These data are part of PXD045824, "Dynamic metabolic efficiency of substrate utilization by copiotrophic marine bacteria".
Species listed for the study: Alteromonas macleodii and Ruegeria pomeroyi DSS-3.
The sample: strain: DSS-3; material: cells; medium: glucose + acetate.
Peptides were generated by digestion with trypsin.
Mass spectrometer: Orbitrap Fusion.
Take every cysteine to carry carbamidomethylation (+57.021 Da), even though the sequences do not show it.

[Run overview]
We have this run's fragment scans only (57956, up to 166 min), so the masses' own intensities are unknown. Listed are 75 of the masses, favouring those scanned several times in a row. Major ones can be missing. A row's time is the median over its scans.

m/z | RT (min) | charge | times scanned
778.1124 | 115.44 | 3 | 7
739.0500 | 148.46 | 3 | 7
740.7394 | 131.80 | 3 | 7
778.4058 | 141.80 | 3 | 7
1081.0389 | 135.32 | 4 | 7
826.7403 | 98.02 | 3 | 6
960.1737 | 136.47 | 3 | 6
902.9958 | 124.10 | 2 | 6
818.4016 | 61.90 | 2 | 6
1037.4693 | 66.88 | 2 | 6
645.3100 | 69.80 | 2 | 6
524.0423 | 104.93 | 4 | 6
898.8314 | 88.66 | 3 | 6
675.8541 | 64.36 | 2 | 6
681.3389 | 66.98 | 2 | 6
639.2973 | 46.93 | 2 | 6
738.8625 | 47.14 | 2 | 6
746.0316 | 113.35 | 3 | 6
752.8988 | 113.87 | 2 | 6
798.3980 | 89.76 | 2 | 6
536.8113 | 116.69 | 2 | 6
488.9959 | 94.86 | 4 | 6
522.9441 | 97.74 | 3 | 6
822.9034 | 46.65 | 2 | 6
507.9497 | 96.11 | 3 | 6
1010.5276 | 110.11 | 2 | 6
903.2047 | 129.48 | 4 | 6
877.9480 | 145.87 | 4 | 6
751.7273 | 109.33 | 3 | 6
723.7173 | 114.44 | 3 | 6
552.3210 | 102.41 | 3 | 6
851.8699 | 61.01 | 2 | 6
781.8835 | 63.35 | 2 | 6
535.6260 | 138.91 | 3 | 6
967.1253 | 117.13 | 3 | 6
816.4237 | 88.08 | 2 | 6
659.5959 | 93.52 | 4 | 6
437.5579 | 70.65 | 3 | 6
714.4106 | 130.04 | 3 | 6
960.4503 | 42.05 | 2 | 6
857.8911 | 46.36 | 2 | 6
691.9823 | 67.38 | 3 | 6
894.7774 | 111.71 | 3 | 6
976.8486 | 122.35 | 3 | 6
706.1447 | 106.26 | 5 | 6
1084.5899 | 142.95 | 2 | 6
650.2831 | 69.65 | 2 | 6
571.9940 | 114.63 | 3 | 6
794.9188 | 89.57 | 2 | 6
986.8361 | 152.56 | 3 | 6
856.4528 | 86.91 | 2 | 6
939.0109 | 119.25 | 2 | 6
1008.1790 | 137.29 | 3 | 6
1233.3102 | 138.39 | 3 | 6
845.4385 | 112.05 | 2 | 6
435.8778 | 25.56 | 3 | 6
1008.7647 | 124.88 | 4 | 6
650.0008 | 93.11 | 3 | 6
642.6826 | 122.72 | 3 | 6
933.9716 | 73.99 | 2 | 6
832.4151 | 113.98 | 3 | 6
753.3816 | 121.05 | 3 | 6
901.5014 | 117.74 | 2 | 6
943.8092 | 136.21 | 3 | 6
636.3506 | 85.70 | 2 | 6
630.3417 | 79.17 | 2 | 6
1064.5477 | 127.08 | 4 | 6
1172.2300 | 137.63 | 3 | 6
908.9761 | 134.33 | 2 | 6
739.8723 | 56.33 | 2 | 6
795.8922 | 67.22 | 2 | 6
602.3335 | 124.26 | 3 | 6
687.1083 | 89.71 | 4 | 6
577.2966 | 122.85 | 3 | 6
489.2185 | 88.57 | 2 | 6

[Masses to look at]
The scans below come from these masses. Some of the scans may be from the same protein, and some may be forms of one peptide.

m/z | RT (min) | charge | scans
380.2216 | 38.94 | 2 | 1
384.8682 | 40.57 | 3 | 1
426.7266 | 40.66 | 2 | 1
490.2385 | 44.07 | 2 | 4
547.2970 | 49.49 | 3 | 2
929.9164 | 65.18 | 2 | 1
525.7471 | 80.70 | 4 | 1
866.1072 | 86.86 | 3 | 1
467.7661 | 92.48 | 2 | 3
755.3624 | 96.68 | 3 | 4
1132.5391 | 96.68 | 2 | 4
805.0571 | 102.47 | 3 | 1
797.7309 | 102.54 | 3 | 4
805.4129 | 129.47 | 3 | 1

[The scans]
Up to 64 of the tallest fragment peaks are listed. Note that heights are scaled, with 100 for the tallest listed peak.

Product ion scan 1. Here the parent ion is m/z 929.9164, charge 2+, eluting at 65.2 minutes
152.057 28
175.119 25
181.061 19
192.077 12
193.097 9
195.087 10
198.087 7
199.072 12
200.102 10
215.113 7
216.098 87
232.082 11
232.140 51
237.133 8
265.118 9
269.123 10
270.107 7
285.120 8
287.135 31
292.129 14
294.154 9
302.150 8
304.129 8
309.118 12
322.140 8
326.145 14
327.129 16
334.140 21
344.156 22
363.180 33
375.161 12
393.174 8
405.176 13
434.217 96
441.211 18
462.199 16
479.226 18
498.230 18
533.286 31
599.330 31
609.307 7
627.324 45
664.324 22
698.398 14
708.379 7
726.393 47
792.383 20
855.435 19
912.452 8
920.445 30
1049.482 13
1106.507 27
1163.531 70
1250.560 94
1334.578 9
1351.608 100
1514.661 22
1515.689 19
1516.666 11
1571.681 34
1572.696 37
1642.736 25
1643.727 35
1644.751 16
Putative peptide: SQAGYTSGGEQQMVAMGR selected as M+1 99%
From: Branched-chain amino acid ABC transporter, ATP-binding protein (SPO3290, Q5LNC2)
Annotated peaks: {"y1": 175.119, "y2": 232.140, "y3": 363.180, "y4": 434.217, "y5": 533.286, "y6": 664.324, "y7": 792.383, "y8": 920.445, "y9": 1049.482, "y10": 1106.507, "y11": 1163.531, "y12": 1250.560, "y13": 1351.608, "y14": 1514.661, "y15": 1571.681, "y16": 1642.736, "b2": 216.098, "b3": 287.135, "b4": 344.156, "y2-NH3": 215.113, "y13-NH3": 1334.578, "b2-H2O": 198.087, "b2-NH3": 199.072, "b3-H2O": 269.123, "b3-NH3": 270.107, "b4-H2O": 326.145, "b4-NH3": 327.129, "internal QA": 200.102, "internal YT": 265.118, "internal AGY": 292.129, "internal GYT-H2O": 304.129, "internal GYT": 322.140, "internal AGYT": 393.174, "y15 iso1": 1572.696, "y16 iso1": 1643.727}

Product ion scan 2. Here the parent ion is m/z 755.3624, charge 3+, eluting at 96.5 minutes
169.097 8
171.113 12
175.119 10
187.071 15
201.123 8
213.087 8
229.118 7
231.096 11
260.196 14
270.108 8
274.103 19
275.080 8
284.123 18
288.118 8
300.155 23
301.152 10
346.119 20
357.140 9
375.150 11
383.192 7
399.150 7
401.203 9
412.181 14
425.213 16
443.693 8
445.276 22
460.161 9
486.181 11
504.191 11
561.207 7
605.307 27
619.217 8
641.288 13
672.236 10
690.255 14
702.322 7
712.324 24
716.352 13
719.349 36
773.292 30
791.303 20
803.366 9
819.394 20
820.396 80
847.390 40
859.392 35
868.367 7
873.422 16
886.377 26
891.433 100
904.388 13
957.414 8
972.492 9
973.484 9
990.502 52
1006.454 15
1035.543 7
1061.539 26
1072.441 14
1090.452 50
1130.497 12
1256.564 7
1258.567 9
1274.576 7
Putative peptide: SGETEDATIADLAVATNCGQIK 99%
From: Enolase (eno, Q5LQL4)
Annotated peaks: {"y2": 260.196, "y4": 445.276, "y5": 605.307, "y6": 719.349, "y7": 820.396, "y8": 891.433, "y9": 990.502, "y10": 1061.539, "b3": 274.103, "b4": 375.150, "b5": 504.191, "b6": 619.217, "b7": 690.255, "b8": 791.303, "b9": 904.388, "b11": 1090.452, "b13": 1274.576, "y6-NH3": 702.322, "y7-NH3": 803.366, "y8-H2O": 873.422, "y9-H2O": 972.492, "y9-NH3": 973.484, "b4-H2O": 357.140, "b5-H2O": 486.181, "b8-H2O": 773.292, "b9-H2O": 886.377, "b10-H2O": 957.414, "b11-H2O": 1072.441, "b13-H2O": 1256.564, "internal AV": 171.113, "internal GE": 187.071, "internal DL-CO": 201.123, "internal ET-H2O": 213.087, "internal DL": 229.118, "internal ET": 231.096, "internal GET-H2O": 270.108, "internal NC": 275.080, "internal GET": 288.118, "internal IAD": 300.155, "internal CGQ": 346.119, "internal DATI": 401.203, "internal NCGQ": 460.161}
Likely co-fragmented peptide: RGALCGTMPADQFFATDSYR, 3+, precursor 755.34. Ions: y1 175.119, y3 425.213, y5 641.288, y6 712.324, b7 716.352, b8 847.390, y7 859.392, y8 1006.454, b12 1258.567

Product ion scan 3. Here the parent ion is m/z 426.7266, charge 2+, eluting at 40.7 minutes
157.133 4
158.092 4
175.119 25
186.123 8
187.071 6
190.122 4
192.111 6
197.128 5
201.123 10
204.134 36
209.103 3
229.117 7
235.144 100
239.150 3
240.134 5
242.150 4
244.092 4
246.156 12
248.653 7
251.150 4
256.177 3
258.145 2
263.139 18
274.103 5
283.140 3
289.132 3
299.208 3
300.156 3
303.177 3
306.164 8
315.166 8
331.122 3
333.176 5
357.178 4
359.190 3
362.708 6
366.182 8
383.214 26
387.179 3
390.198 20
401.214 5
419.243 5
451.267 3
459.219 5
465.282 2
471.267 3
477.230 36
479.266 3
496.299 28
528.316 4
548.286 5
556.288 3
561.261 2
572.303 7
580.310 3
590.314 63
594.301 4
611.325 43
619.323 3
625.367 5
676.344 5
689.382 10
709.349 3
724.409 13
Putative peptide: YVLSGEGK 99%
From: Enolase (eno, Q5LQL4)
Annotated peaks: {"y2": 204.134, "y3": 333.176, "y4": 390.198, "y5": 477.230, "y6": 590.314, "y7": 689.382, "b2": 263.139, "y2-H2O": 186.123, "y3-H2O": 315.166, "y5-H2O": 459.219, "y6-H2O": 572.303, "a2": 235.144, "internal GE": 187.071, "internal LS": 201.123, "internal LSG-H2O": 240.134, "internal GEG": 244.092, "internal LSG": 258.145, "internal SGE": 274.103, "internal SGEG": 331.122}
Likely co-fragmented peptide: GALDIHAR, 2+, precursor 426.74. Ions: y1 175.119, b3 242.150, y2 246.156, b4 357.178, y3 383.214, y4 496.299, y5 611.325, y6 724.409

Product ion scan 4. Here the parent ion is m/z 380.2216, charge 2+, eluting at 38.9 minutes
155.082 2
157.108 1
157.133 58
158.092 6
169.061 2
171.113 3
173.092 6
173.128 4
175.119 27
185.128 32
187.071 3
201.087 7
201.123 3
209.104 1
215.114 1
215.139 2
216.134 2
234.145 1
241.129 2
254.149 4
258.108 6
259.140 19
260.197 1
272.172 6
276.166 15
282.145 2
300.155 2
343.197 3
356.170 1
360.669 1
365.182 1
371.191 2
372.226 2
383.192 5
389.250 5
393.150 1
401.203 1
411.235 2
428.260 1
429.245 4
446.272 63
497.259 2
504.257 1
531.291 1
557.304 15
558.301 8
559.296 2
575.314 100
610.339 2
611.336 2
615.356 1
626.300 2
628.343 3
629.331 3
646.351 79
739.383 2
Putative peptide: LAEGITR 99%
From: Enolase (eno, Q5LQL4)
Annotated peaks: {"y1": 175.119, "y2": 276.166, "y3": 389.250, "y4": 446.272, "y5": 575.314, "y6": 646.351, "b2": 185.128, "b4": 371.191, "y1-H2O": 157.108, "y1-NH3": 158.092, "y2-NH3": 259.140, "y3-NH3": 372.226, "y4-H2O": 428.260, "y4-NH3": 429.245, "y5-H2O": 557.304, "y6-H2O": 628.343, "y6-NH3": 629.331, "a2": 157.133, "a4": 343.197, "internal EG-H2O": 169.061, "internal GI": 171.113, "internal AE-CO": 173.092, "internal EG": 187.071, "internal AE": 201.087, "internal IT": 215.139, "internal AEG": 258.108, "internal EGI-H2O": 282.145, "internal EGI": 300.155, "internal EGIT": 401.203}

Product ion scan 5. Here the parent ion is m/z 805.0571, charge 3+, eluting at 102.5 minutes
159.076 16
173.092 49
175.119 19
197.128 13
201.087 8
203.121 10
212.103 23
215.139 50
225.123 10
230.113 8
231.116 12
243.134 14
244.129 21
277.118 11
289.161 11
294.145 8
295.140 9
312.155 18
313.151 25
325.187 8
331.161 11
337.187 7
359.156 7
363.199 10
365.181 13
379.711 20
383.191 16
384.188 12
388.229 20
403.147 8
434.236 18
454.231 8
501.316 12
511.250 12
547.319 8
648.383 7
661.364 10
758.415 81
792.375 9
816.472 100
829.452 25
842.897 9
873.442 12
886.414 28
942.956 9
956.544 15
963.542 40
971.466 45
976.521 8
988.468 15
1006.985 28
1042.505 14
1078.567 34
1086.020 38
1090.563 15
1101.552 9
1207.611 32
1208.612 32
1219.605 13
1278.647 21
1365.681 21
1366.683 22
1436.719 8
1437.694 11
Putative peptide: ELSAAGLSTGIGDEGGFAPNIASTR, carrying a sodium ion in place of a proton (+21.982 Da) at an undetermined site 90%
From: Enolase (eno, Q5LQL4)
Annotated peaks: {"y1": 175.119, "y3": 363.199, "y4": 434.236, "y5": 547.319, "y6": 661.364, "y7": 758.415, "y7 2+": 379.711, "y8": 829.452, "y9": 976.521, "y11": 1090.563, "y12": 1219.605, "y16 2+": 792.375, "y17 2+": 842.897, "y18 2+": 886.414, "y19 2+": 942.956, "y20 2+": 971.466, "y21 2+": 1006.985, "y22 2+": 1042.505, "y23 2+": 1086.020, "b2": 243.134, "b2-H2O": 225.123, "b3-H2O": 312.155, "b4-H2O": 383.191, "b5-H2O": 454.231, "b6-H2O": 511.250, "a2": 215.139, "internal SA": 159.076, "internal PN": 212.103, "internal SAA": 230.113, "internal PNI": 325.187}

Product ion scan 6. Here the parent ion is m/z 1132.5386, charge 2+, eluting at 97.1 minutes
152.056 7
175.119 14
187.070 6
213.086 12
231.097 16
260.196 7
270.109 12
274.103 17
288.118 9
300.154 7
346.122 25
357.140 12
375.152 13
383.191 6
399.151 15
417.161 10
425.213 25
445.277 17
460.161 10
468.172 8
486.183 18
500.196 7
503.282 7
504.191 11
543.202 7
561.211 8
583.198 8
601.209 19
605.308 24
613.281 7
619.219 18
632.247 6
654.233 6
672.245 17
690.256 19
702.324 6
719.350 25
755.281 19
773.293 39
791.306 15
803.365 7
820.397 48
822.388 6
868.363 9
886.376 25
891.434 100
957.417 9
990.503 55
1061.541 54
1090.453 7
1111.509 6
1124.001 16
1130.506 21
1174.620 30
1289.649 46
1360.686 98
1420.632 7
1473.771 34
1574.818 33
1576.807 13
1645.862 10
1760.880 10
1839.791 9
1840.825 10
The same neutral mass as scan 2, in a different charge state. The peaks in common include scan 2's y2, y4, y5, y6, y7, y8, y9 and y10.
Putative peptide: SGETEDATIADLAVATNCGQIK 99%
From: Enolase (eno, Q5LQL4)
Annotated peaks: {"y2": 260.196, "y4": 445.277, "y5": 605.308, "y6": 719.350, "y7": 820.397, "y8": 891.434, "y9": 990.503, "y10": 1061.541, "y11": 1174.620, "y12": 1289.649, "y13": 1360.686, "y14": 1473.771, "y15": 1574.818, "y16": 1645.862, "y17": 1760.880, "b3": 274.103, "b4": 375.152, "b5": 504.191, "b6": 619.219, "b7": 690.256, "b8": 791.306, "b11": 1090.453, "y6-NH3": 702.324, "y7-NH3": 803.365, "b4-H2O": 357.140, "b5-H2O": 486.183, "b6-H2O": 601.209, "b7-H2O": 672.245, "b8-H2O": 773.293, "b9-H2O": 886.376, "b10-H2O": 957.417, "internal GE": 187.070, "internal ET-H2O": 213.086, "internal ET": 231.097, "internal GET-H2O": 270.109, "internal GET": 288.118, "internal IAD": 300.154, "internal TED": 346.122, "internal GETE": 417.161, "internal NCGQ": 460.161}

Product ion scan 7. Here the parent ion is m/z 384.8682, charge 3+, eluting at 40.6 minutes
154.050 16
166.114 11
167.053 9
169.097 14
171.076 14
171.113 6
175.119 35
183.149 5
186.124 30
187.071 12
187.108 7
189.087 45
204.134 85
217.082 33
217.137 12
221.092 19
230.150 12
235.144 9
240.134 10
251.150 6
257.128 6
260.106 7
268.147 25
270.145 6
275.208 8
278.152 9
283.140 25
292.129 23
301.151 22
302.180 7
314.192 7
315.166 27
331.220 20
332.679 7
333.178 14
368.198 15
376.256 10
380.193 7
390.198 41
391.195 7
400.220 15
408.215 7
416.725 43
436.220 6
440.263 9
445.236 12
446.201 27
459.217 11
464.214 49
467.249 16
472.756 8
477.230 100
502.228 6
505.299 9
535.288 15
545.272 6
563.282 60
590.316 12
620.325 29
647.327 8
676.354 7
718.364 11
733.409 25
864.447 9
Relative to scan 3, the neutral mass is about 300.14 Da heavier. Shared peaks include that scan's y2, y3, y4, y5 and y6. Moved by the same mass: that scan's b2 to 563.282 (b5 here).
Putative peptide: DGKYVLSGEGK 99%
From: Enolase (eno, Q5LQL4)
Annotated peaks: {"y2": 204.134, "y3": 333.178, "y4": 390.198, "y5": 477.230, "y6": 590.316, "b3": 301.151, "b4": 464.214, "b5": 563.282, "y2-H2O": 186.124, "y2-NH3": 187.108, "y3-H2O": 315.166, "y5-H2O": 459.217, "b3-H2O": 283.140, "b4-H2O": 446.201, "b5-H2O": 545.272, "a4": 436.220, "a5": 535.288, "internal GE": 187.071}
Likely co-fragmented peptide: YGAMIDETKK, 3+, precursor 385.86. Ions: b2 221.092, y2 275.208, b3 292.129, y3 376.256, y4 505.299, y5 620.325, y6 733.409, y7 864.447

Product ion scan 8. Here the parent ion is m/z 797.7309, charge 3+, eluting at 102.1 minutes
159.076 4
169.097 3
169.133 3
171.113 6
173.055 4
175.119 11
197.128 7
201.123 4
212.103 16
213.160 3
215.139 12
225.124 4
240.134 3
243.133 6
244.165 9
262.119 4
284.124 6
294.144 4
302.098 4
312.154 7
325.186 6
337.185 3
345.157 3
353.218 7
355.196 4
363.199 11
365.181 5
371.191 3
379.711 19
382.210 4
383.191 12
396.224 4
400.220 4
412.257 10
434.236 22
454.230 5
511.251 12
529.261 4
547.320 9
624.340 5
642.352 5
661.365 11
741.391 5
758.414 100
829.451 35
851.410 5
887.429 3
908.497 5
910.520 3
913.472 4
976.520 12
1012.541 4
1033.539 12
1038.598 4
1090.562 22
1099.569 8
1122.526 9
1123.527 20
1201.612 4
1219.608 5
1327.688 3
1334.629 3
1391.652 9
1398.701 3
Compared with scan 5, the neutral mass is about 21.98 Da lighter. The peaks in common include that scan's y5, y6, y7, y7 2+, y8, y9, y11 and y12.
Putative peptide: ELSAAGLSTGIGDEGGFAPNIASTR 99%
From: Enolase (eno, Q5LQL4)
Annotated peaks: {"y1": 175.119, "y3": 363.199, "y4": 434.236, "y5": 547.320, "y6": 661.365, "y7": 758.414, "y7 2+": 379.711, "y8": 829.451, "y9": 976.520, "y10": 1033.539, "y11": 1090.562, "y12": 1219.608, "y13": 1334.629, "y14": 1391.652, "b2": 243.133, "b6": 529.261, "b7": 642.352, "y7-NH3": 741.391, "b2-H2O": 225.124, "b3-H2O": 312.154, "b4-H2O": 383.191, "b5-H2O": 454.230, "b6-H2O": 511.251, "b7-H2O": 624.340, "a2": 215.139, "internal SA": 159.076, "internal AP": 169.097, "internal GL": 171.113, "internal GD": 173.055, "internal LS": 201.123, "internal PN": 212.103, "internal GGF": 262.119, "internal GDE": 302.098, "internal PNI": 325.186, "internal APNI": 396.224}

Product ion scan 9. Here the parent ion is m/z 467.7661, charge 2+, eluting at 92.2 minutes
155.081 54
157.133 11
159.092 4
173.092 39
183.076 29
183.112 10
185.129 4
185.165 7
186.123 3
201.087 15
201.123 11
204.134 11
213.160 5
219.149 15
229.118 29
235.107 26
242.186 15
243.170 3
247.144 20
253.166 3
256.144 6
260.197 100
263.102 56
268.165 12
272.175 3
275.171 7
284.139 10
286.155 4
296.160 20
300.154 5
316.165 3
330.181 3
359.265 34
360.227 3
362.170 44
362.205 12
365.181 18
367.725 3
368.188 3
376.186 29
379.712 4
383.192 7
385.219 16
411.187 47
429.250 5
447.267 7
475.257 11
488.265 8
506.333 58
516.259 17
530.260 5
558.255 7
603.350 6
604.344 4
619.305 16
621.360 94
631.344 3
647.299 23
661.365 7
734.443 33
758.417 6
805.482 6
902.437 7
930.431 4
Putative peptide: EALDFVLK 99%
From: Enolase (eno, Q5LQL4)
Annotated peaks: {"y2": 260.197, "y3": 359.265, "y4": 506.333, "y5": 621.360, "y6": 734.443, "y6 2+": 367.725, "y7": 805.482, "b2": 201.087, "y2-H2O": 242.186, "y2-NH3": 243.170, "y5-H2O": 603.350, "b2-H2O": 183.076, "b3-H2O": 296.160, "b4-H2O": 411.187, "b5-H2O": 558.255, "a2": 173.092, "internal AL-CO": 157.133, "internal AL": 185.129, "internal VL-CO": 185.165, "internal LD-CO": 201.123, "internal VL": 213.160, "internal FV-CO": 219.149, "internal LD": 229.118, "internal DF-CO": 235.107, "internal FV": 247.144, "internal DF": 263.102, "internal ALD": 300.154, "internal FVL": 360.227, "internal DFV": 362.170, "internal LDF": 376.186, "internal LDFV": 475.257}

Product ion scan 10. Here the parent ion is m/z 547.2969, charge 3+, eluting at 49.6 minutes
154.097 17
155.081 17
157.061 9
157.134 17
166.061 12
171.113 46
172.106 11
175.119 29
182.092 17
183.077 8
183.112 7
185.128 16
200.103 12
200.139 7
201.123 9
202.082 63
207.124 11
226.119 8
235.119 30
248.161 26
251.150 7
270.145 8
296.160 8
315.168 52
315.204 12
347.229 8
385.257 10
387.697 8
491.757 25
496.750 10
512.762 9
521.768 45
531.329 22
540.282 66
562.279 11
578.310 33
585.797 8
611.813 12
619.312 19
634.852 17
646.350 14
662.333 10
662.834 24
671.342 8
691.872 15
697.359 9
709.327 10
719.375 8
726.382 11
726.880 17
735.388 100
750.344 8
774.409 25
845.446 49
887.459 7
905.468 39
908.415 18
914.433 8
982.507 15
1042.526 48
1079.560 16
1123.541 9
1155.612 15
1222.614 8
Putative peptide: AVSNLLHSERGEVTK 99%
From: Branched-chain amino acid ABC transporter, ATP-binding protein (SPO3290, Q5LNC2)
Annotated peaks: {"y2": 248.161, "y3": 347.229, "y8": 905.468, "y9": 1042.526, "y9 2+": 521.768, "y10": 1155.612, "y10 2+": 578.310, "y11 2+": 634.852, "y12 2+": 691.872, "y13 2+": 735.388, "b2": 171.113, "y8-H2O": 887.459, "y9-H2O 2+": 512.762, "y13-H2O 2+": 726.382, "y13-NH3 2+": 726.880, "internal SNL": 315.168}
Likely co-fragmented peptide: QALSSAPHAQDAATLR, 3+, precursor 546.28. Ions: y1 175.119, b2 200.103, y5 531.329, y6 646.350, y7 774.409, y8 845.446, y9 982.507, y10 1079.560

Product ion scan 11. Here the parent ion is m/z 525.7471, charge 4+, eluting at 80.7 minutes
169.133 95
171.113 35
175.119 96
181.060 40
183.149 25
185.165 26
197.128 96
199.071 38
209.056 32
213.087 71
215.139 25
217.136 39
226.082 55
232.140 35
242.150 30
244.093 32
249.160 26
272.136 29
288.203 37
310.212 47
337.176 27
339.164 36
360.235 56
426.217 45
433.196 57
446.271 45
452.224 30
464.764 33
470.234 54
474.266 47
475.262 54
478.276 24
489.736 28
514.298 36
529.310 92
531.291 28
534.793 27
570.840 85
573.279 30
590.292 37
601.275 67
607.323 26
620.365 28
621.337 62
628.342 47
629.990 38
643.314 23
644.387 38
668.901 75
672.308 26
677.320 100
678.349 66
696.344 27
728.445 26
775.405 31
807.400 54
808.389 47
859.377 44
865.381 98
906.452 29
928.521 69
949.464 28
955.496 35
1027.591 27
Putative peptide: ENPDVKEFYLGMSDDGRK 90%
From: Branched-chain amino acid ABC transporter, ATP-binding protein (SPO3290, Q5LNC2)
Annotated peaks: {"y3": 360.235, "y4": 475.262, "y5": 590.292, "y6": 677.320, "y6 2+": 339.164, "y8": 865.381, "y8 2+": 433.196, "y9 2+": 489.736, "b2": 244.093, "b2-H2O": 226.082}
Likely co-fragmented peptide: AGIEAEVFGR, 2+, precursor 524.78. Ions: y1 175.119, y2 232.140, b3 242.150, y4 478.276, y5 607.323, y7 807.400

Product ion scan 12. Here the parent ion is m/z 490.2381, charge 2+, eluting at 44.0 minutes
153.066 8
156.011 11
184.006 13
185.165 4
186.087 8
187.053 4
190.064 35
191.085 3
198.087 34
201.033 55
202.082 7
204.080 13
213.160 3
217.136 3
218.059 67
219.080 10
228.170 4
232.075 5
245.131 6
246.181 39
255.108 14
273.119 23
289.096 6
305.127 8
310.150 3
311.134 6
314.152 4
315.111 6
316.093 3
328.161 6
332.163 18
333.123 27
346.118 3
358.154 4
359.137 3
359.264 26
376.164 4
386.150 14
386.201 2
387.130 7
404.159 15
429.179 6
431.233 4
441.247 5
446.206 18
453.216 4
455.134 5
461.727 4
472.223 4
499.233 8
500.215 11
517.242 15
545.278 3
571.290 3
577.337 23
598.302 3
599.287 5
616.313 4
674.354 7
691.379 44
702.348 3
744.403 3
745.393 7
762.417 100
Putative peptide: GCANSMLVK 99%
From: Enolase (eno, Q5LQL4)
Annotated peaks: {"y2": 246.181, "y3": 359.264, "y5": 577.337, "y6": 691.379, "y7": 762.417, "y8 2+": 461.727, "b2": 218.059, "b3": 289.096, "y2-H2O": 228.170, "y6-NH3": 674.354, "y7-H2O": 744.403, "y7-NH3": 745.393, "y8-NH3 2+": 453.216, "a2": 190.064, "internal LV-CO": 185.165, "internal AN": 186.087, "internal SM-CO": 191.085, "internal NS": 202.082, "internal CA-CO": 204.080, "internal LV": 213.160, "internal ML-CO": 217.136, "internal SM": 219.080, "internal CA": 232.075, "internal ML": 245.131, "internal ANS-H2O": 255.108, "internal ANS": 273.119, "internal SML-H2O": 314.152, "internal NSM-H2O": 315.111, "internal SML": 332.163, "internal NSM": 333.123, "internal CAN": 346.118, "internal ANSM": 404.159, "internal SMLV": 431.233, "internal NSML": 446.206}

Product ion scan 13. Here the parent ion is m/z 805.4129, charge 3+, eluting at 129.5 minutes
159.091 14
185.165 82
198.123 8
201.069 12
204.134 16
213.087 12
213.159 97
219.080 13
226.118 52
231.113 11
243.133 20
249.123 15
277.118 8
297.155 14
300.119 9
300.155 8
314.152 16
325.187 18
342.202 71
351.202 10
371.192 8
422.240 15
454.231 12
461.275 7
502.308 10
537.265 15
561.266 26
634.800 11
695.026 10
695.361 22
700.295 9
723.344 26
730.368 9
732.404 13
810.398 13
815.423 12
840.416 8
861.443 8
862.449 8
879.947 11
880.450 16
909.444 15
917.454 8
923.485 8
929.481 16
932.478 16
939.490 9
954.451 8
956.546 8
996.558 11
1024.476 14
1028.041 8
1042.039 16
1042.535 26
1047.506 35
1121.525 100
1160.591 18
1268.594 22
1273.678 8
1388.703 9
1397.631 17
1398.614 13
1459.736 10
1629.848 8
Putative peptide: MSLPQVEGLADLIDAETEAQRK 99%
From: tRNA modification GTPase MnmE (mnmE, Q5LLM7)
Annotated peaks: {"y4": 502.308, "y6": 732.404, "y7": 861.443, "y8": 932.478, "y9": 1047.506, "y10": 1160.591, "y11": 1273.678, "y12": 1388.703, "y13": 1459.736, "y13 2+": 730.368, "y15": 1629.848, "y15 2+": 815.423, "y16 2+": 879.947, "y17 2+": 929.481, "y19 2+": 1042.039, "y19 3+": 695.026, "b2": 219.080, "b2-H2O": 201.069, "b3-H2O": 314.152, "internal EGL": 300.155, "internal PQV": 325.187, "internal EGLA": 371.192, "internal PQVE": 454.231, "y19 3+ iso1": 695.361, "y7 iso1": 862.449, "y16 2+ iso1": 880.450, "y19 2+ iso1": 1042.535}
Likely co-fragmented peptide: VLEFPDSVWDAFGK, 2+, precursor 805.40. Ions: y2 204.134, b2 213.159, b3 342.202, y3 351.202, y4 422.240, y5 537.265, y6 723.344, y8 909.444, y9 1024.476, y10 1121.525, y11 1268.594, y12 1397.631

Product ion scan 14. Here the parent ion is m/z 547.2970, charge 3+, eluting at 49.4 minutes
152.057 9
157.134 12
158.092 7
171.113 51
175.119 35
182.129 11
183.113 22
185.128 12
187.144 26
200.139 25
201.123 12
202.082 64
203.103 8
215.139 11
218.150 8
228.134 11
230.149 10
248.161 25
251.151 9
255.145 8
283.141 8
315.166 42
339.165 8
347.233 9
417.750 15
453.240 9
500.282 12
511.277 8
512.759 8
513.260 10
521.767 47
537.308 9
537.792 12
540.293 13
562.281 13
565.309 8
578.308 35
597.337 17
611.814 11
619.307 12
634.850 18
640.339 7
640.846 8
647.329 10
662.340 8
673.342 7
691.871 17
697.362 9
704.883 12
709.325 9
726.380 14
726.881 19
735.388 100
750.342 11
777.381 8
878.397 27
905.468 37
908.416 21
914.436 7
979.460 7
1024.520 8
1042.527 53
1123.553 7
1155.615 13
The same precursor as scan 10 and at about the same time. Recurring here: that scan's y8, y9, y9 2+, y10, y10 2+, y11 2+, y12 2+ and y13 2+.
Putative peptide: AVSNLLHSERGEVTK 99%
From: Branched-chain amino acid ABC transporter, ATP-binding protein (SPO3290, Q5LNC2)
Annotated peaks: {"y2": 248.161, "y3": 347.233, "y8": 905.468, "y8 2+": 453.240, "y9": 1042.527, "y9 2+": 521.767, "y10": 1155.615, "y10 2+": 578.308, "y11 2+": 634.850, "y12 2+": 691.871, "y13 2+": 735.388, "b2": 171.113, "b12 2+": 647.329, "y9-H2O": 1024.520, "y9-H2O 2+": 512.759, "y13-H2O 2+": 726.380, "y13-NH3 2+": 726.881, "a3": 230.149, "internal VT-H2O": 183.113, "internal NL-CO": 200.139, "internal VT": 201.123, "internal SN": 202.082, "internal NL": 228.134, "internal LH": 251.151, "internal SNL": 315.166, "y9-H2O 2+ iso1": 513.260}

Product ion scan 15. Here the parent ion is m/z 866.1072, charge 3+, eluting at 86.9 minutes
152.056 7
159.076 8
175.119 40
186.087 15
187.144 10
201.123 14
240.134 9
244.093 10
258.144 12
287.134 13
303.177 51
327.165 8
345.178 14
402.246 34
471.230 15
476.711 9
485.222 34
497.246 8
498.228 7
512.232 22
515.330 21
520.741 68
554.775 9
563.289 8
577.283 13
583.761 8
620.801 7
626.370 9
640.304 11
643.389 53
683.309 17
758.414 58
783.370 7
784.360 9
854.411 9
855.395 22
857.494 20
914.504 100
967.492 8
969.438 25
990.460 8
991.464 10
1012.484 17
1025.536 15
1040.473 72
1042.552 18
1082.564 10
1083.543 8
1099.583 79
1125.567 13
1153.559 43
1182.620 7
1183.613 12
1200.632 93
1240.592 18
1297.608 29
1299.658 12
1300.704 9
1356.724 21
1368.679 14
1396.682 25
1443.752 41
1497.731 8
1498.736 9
Putative peptide: ADQRPDTANAISGVTGQGVDQLVQR 99%
From: tRNA modification GTPase MnmE (mnmE, Q5LLM7)
Annotated peaks: {"y1": 175.119, "y2": 303.177, "y3": 402.246, "y4": 515.330, "y5": 643.389, "y6": 758.414, "y8": 914.504, "y10": 1099.583, "y11": 1200.632, "y13": 1356.724, "y14": 1443.752, "b4": 471.230, "b6": 683.309, "b7": 784.360, "b8": 855.395, "b9": 969.438, "b9 2+": 485.222, "b10": 1040.473, "b10 2+": 520.741, "b11": 1153.559, "b11 2+": 577.283, "b12": 1240.592, "b12 2+": 620.801, "b13": 1297.608, "b14": 1396.682, "b15": 1497.731, "y9-NH3": 1025.536, "y10-NH3": 1082.564, "y11-H2O": 1182.620, "y11-NH3": 1183.613, "b9-NH3 2+": 476.711, "b10-NH3 2+": 512.232, "b13-H2O 2+": 640.304, "a2": 159.076, "a3": 287.134, "a10": 1012.484, "a11": 1125.567, "a14": 1368.679, "internal AN": 186.087, "internal IS": 201.123, "internal ISG-H2O": 240.134, "internal DQ": 244.093, "internal ISG": 258.144, "internal SGVT": 345.178, "internal DQRP": 497.246, "b15 iso1": 1498.736}

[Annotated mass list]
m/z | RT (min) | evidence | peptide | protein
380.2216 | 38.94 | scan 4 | LAEGITR | eno
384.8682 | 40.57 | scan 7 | DGKYVLSGEGK | eno
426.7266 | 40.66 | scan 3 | YVLSGEGK | eno
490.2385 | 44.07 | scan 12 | GCANSMLVK | eno
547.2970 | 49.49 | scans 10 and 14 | AVSNLLHSERGEVTK | Branched-chain amino acid ABC transporter, ATP-binding protein (Q5LNC2)
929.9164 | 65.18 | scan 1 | SQAGYTSGGEQQMVAMGR selected as M+1 | Branched-chain amino acid ABC transporter, ATP-binding protein (Q5LNC2)
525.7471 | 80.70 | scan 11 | ENPDVKEFYLGMSDDGRK | Branched-chain amino acid ABC transporter, ATP-binding protein (Q5LNC2)
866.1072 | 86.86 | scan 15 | ADQRPDTANAISGVTGQGVDQLVQR | mnmE
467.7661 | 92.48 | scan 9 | EALDFVLK | eno
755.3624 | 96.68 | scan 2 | SGETEDATIADLAVATNCGQIK | eno
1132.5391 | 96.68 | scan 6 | SGETEDATIADLAVATNCGQIK | eno
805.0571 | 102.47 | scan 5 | ELSAAGLSTGIGDEGGFAPNIASTR plus a sodium ion in place of a proton (+21.982 Da), site not determined | eno
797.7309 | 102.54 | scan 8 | ELSAAGLSTGIGDEGGFAPNIASTR | eno
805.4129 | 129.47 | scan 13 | MSLPQVEGLADLIDAETEAQRK | mnmE

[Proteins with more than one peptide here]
- Scans 1, 10, 11 and 14: 3 peptides of Branched-chain amino acid ABC transporter, ATP-binding protein (SPO3290, Q5LNC2). These scans cover residues 61-75, 151-168 and 245-262 of its 278 residues.
- Scans 2, 3, 4, 5, 6, 7, 8, 9 and 12: 7 peptides of Enolase (eno, Q5LQL4). These scans cover residues 192-224, 251-261, 322-337 and 367-388 of its 425 residues.
- Scans 13 and 15: 2 peptides of tRNA modification GTPase MnmE (mnmE, Q5LLM7). These scans cover residues 118-139 and 321-345 of its 428 residues.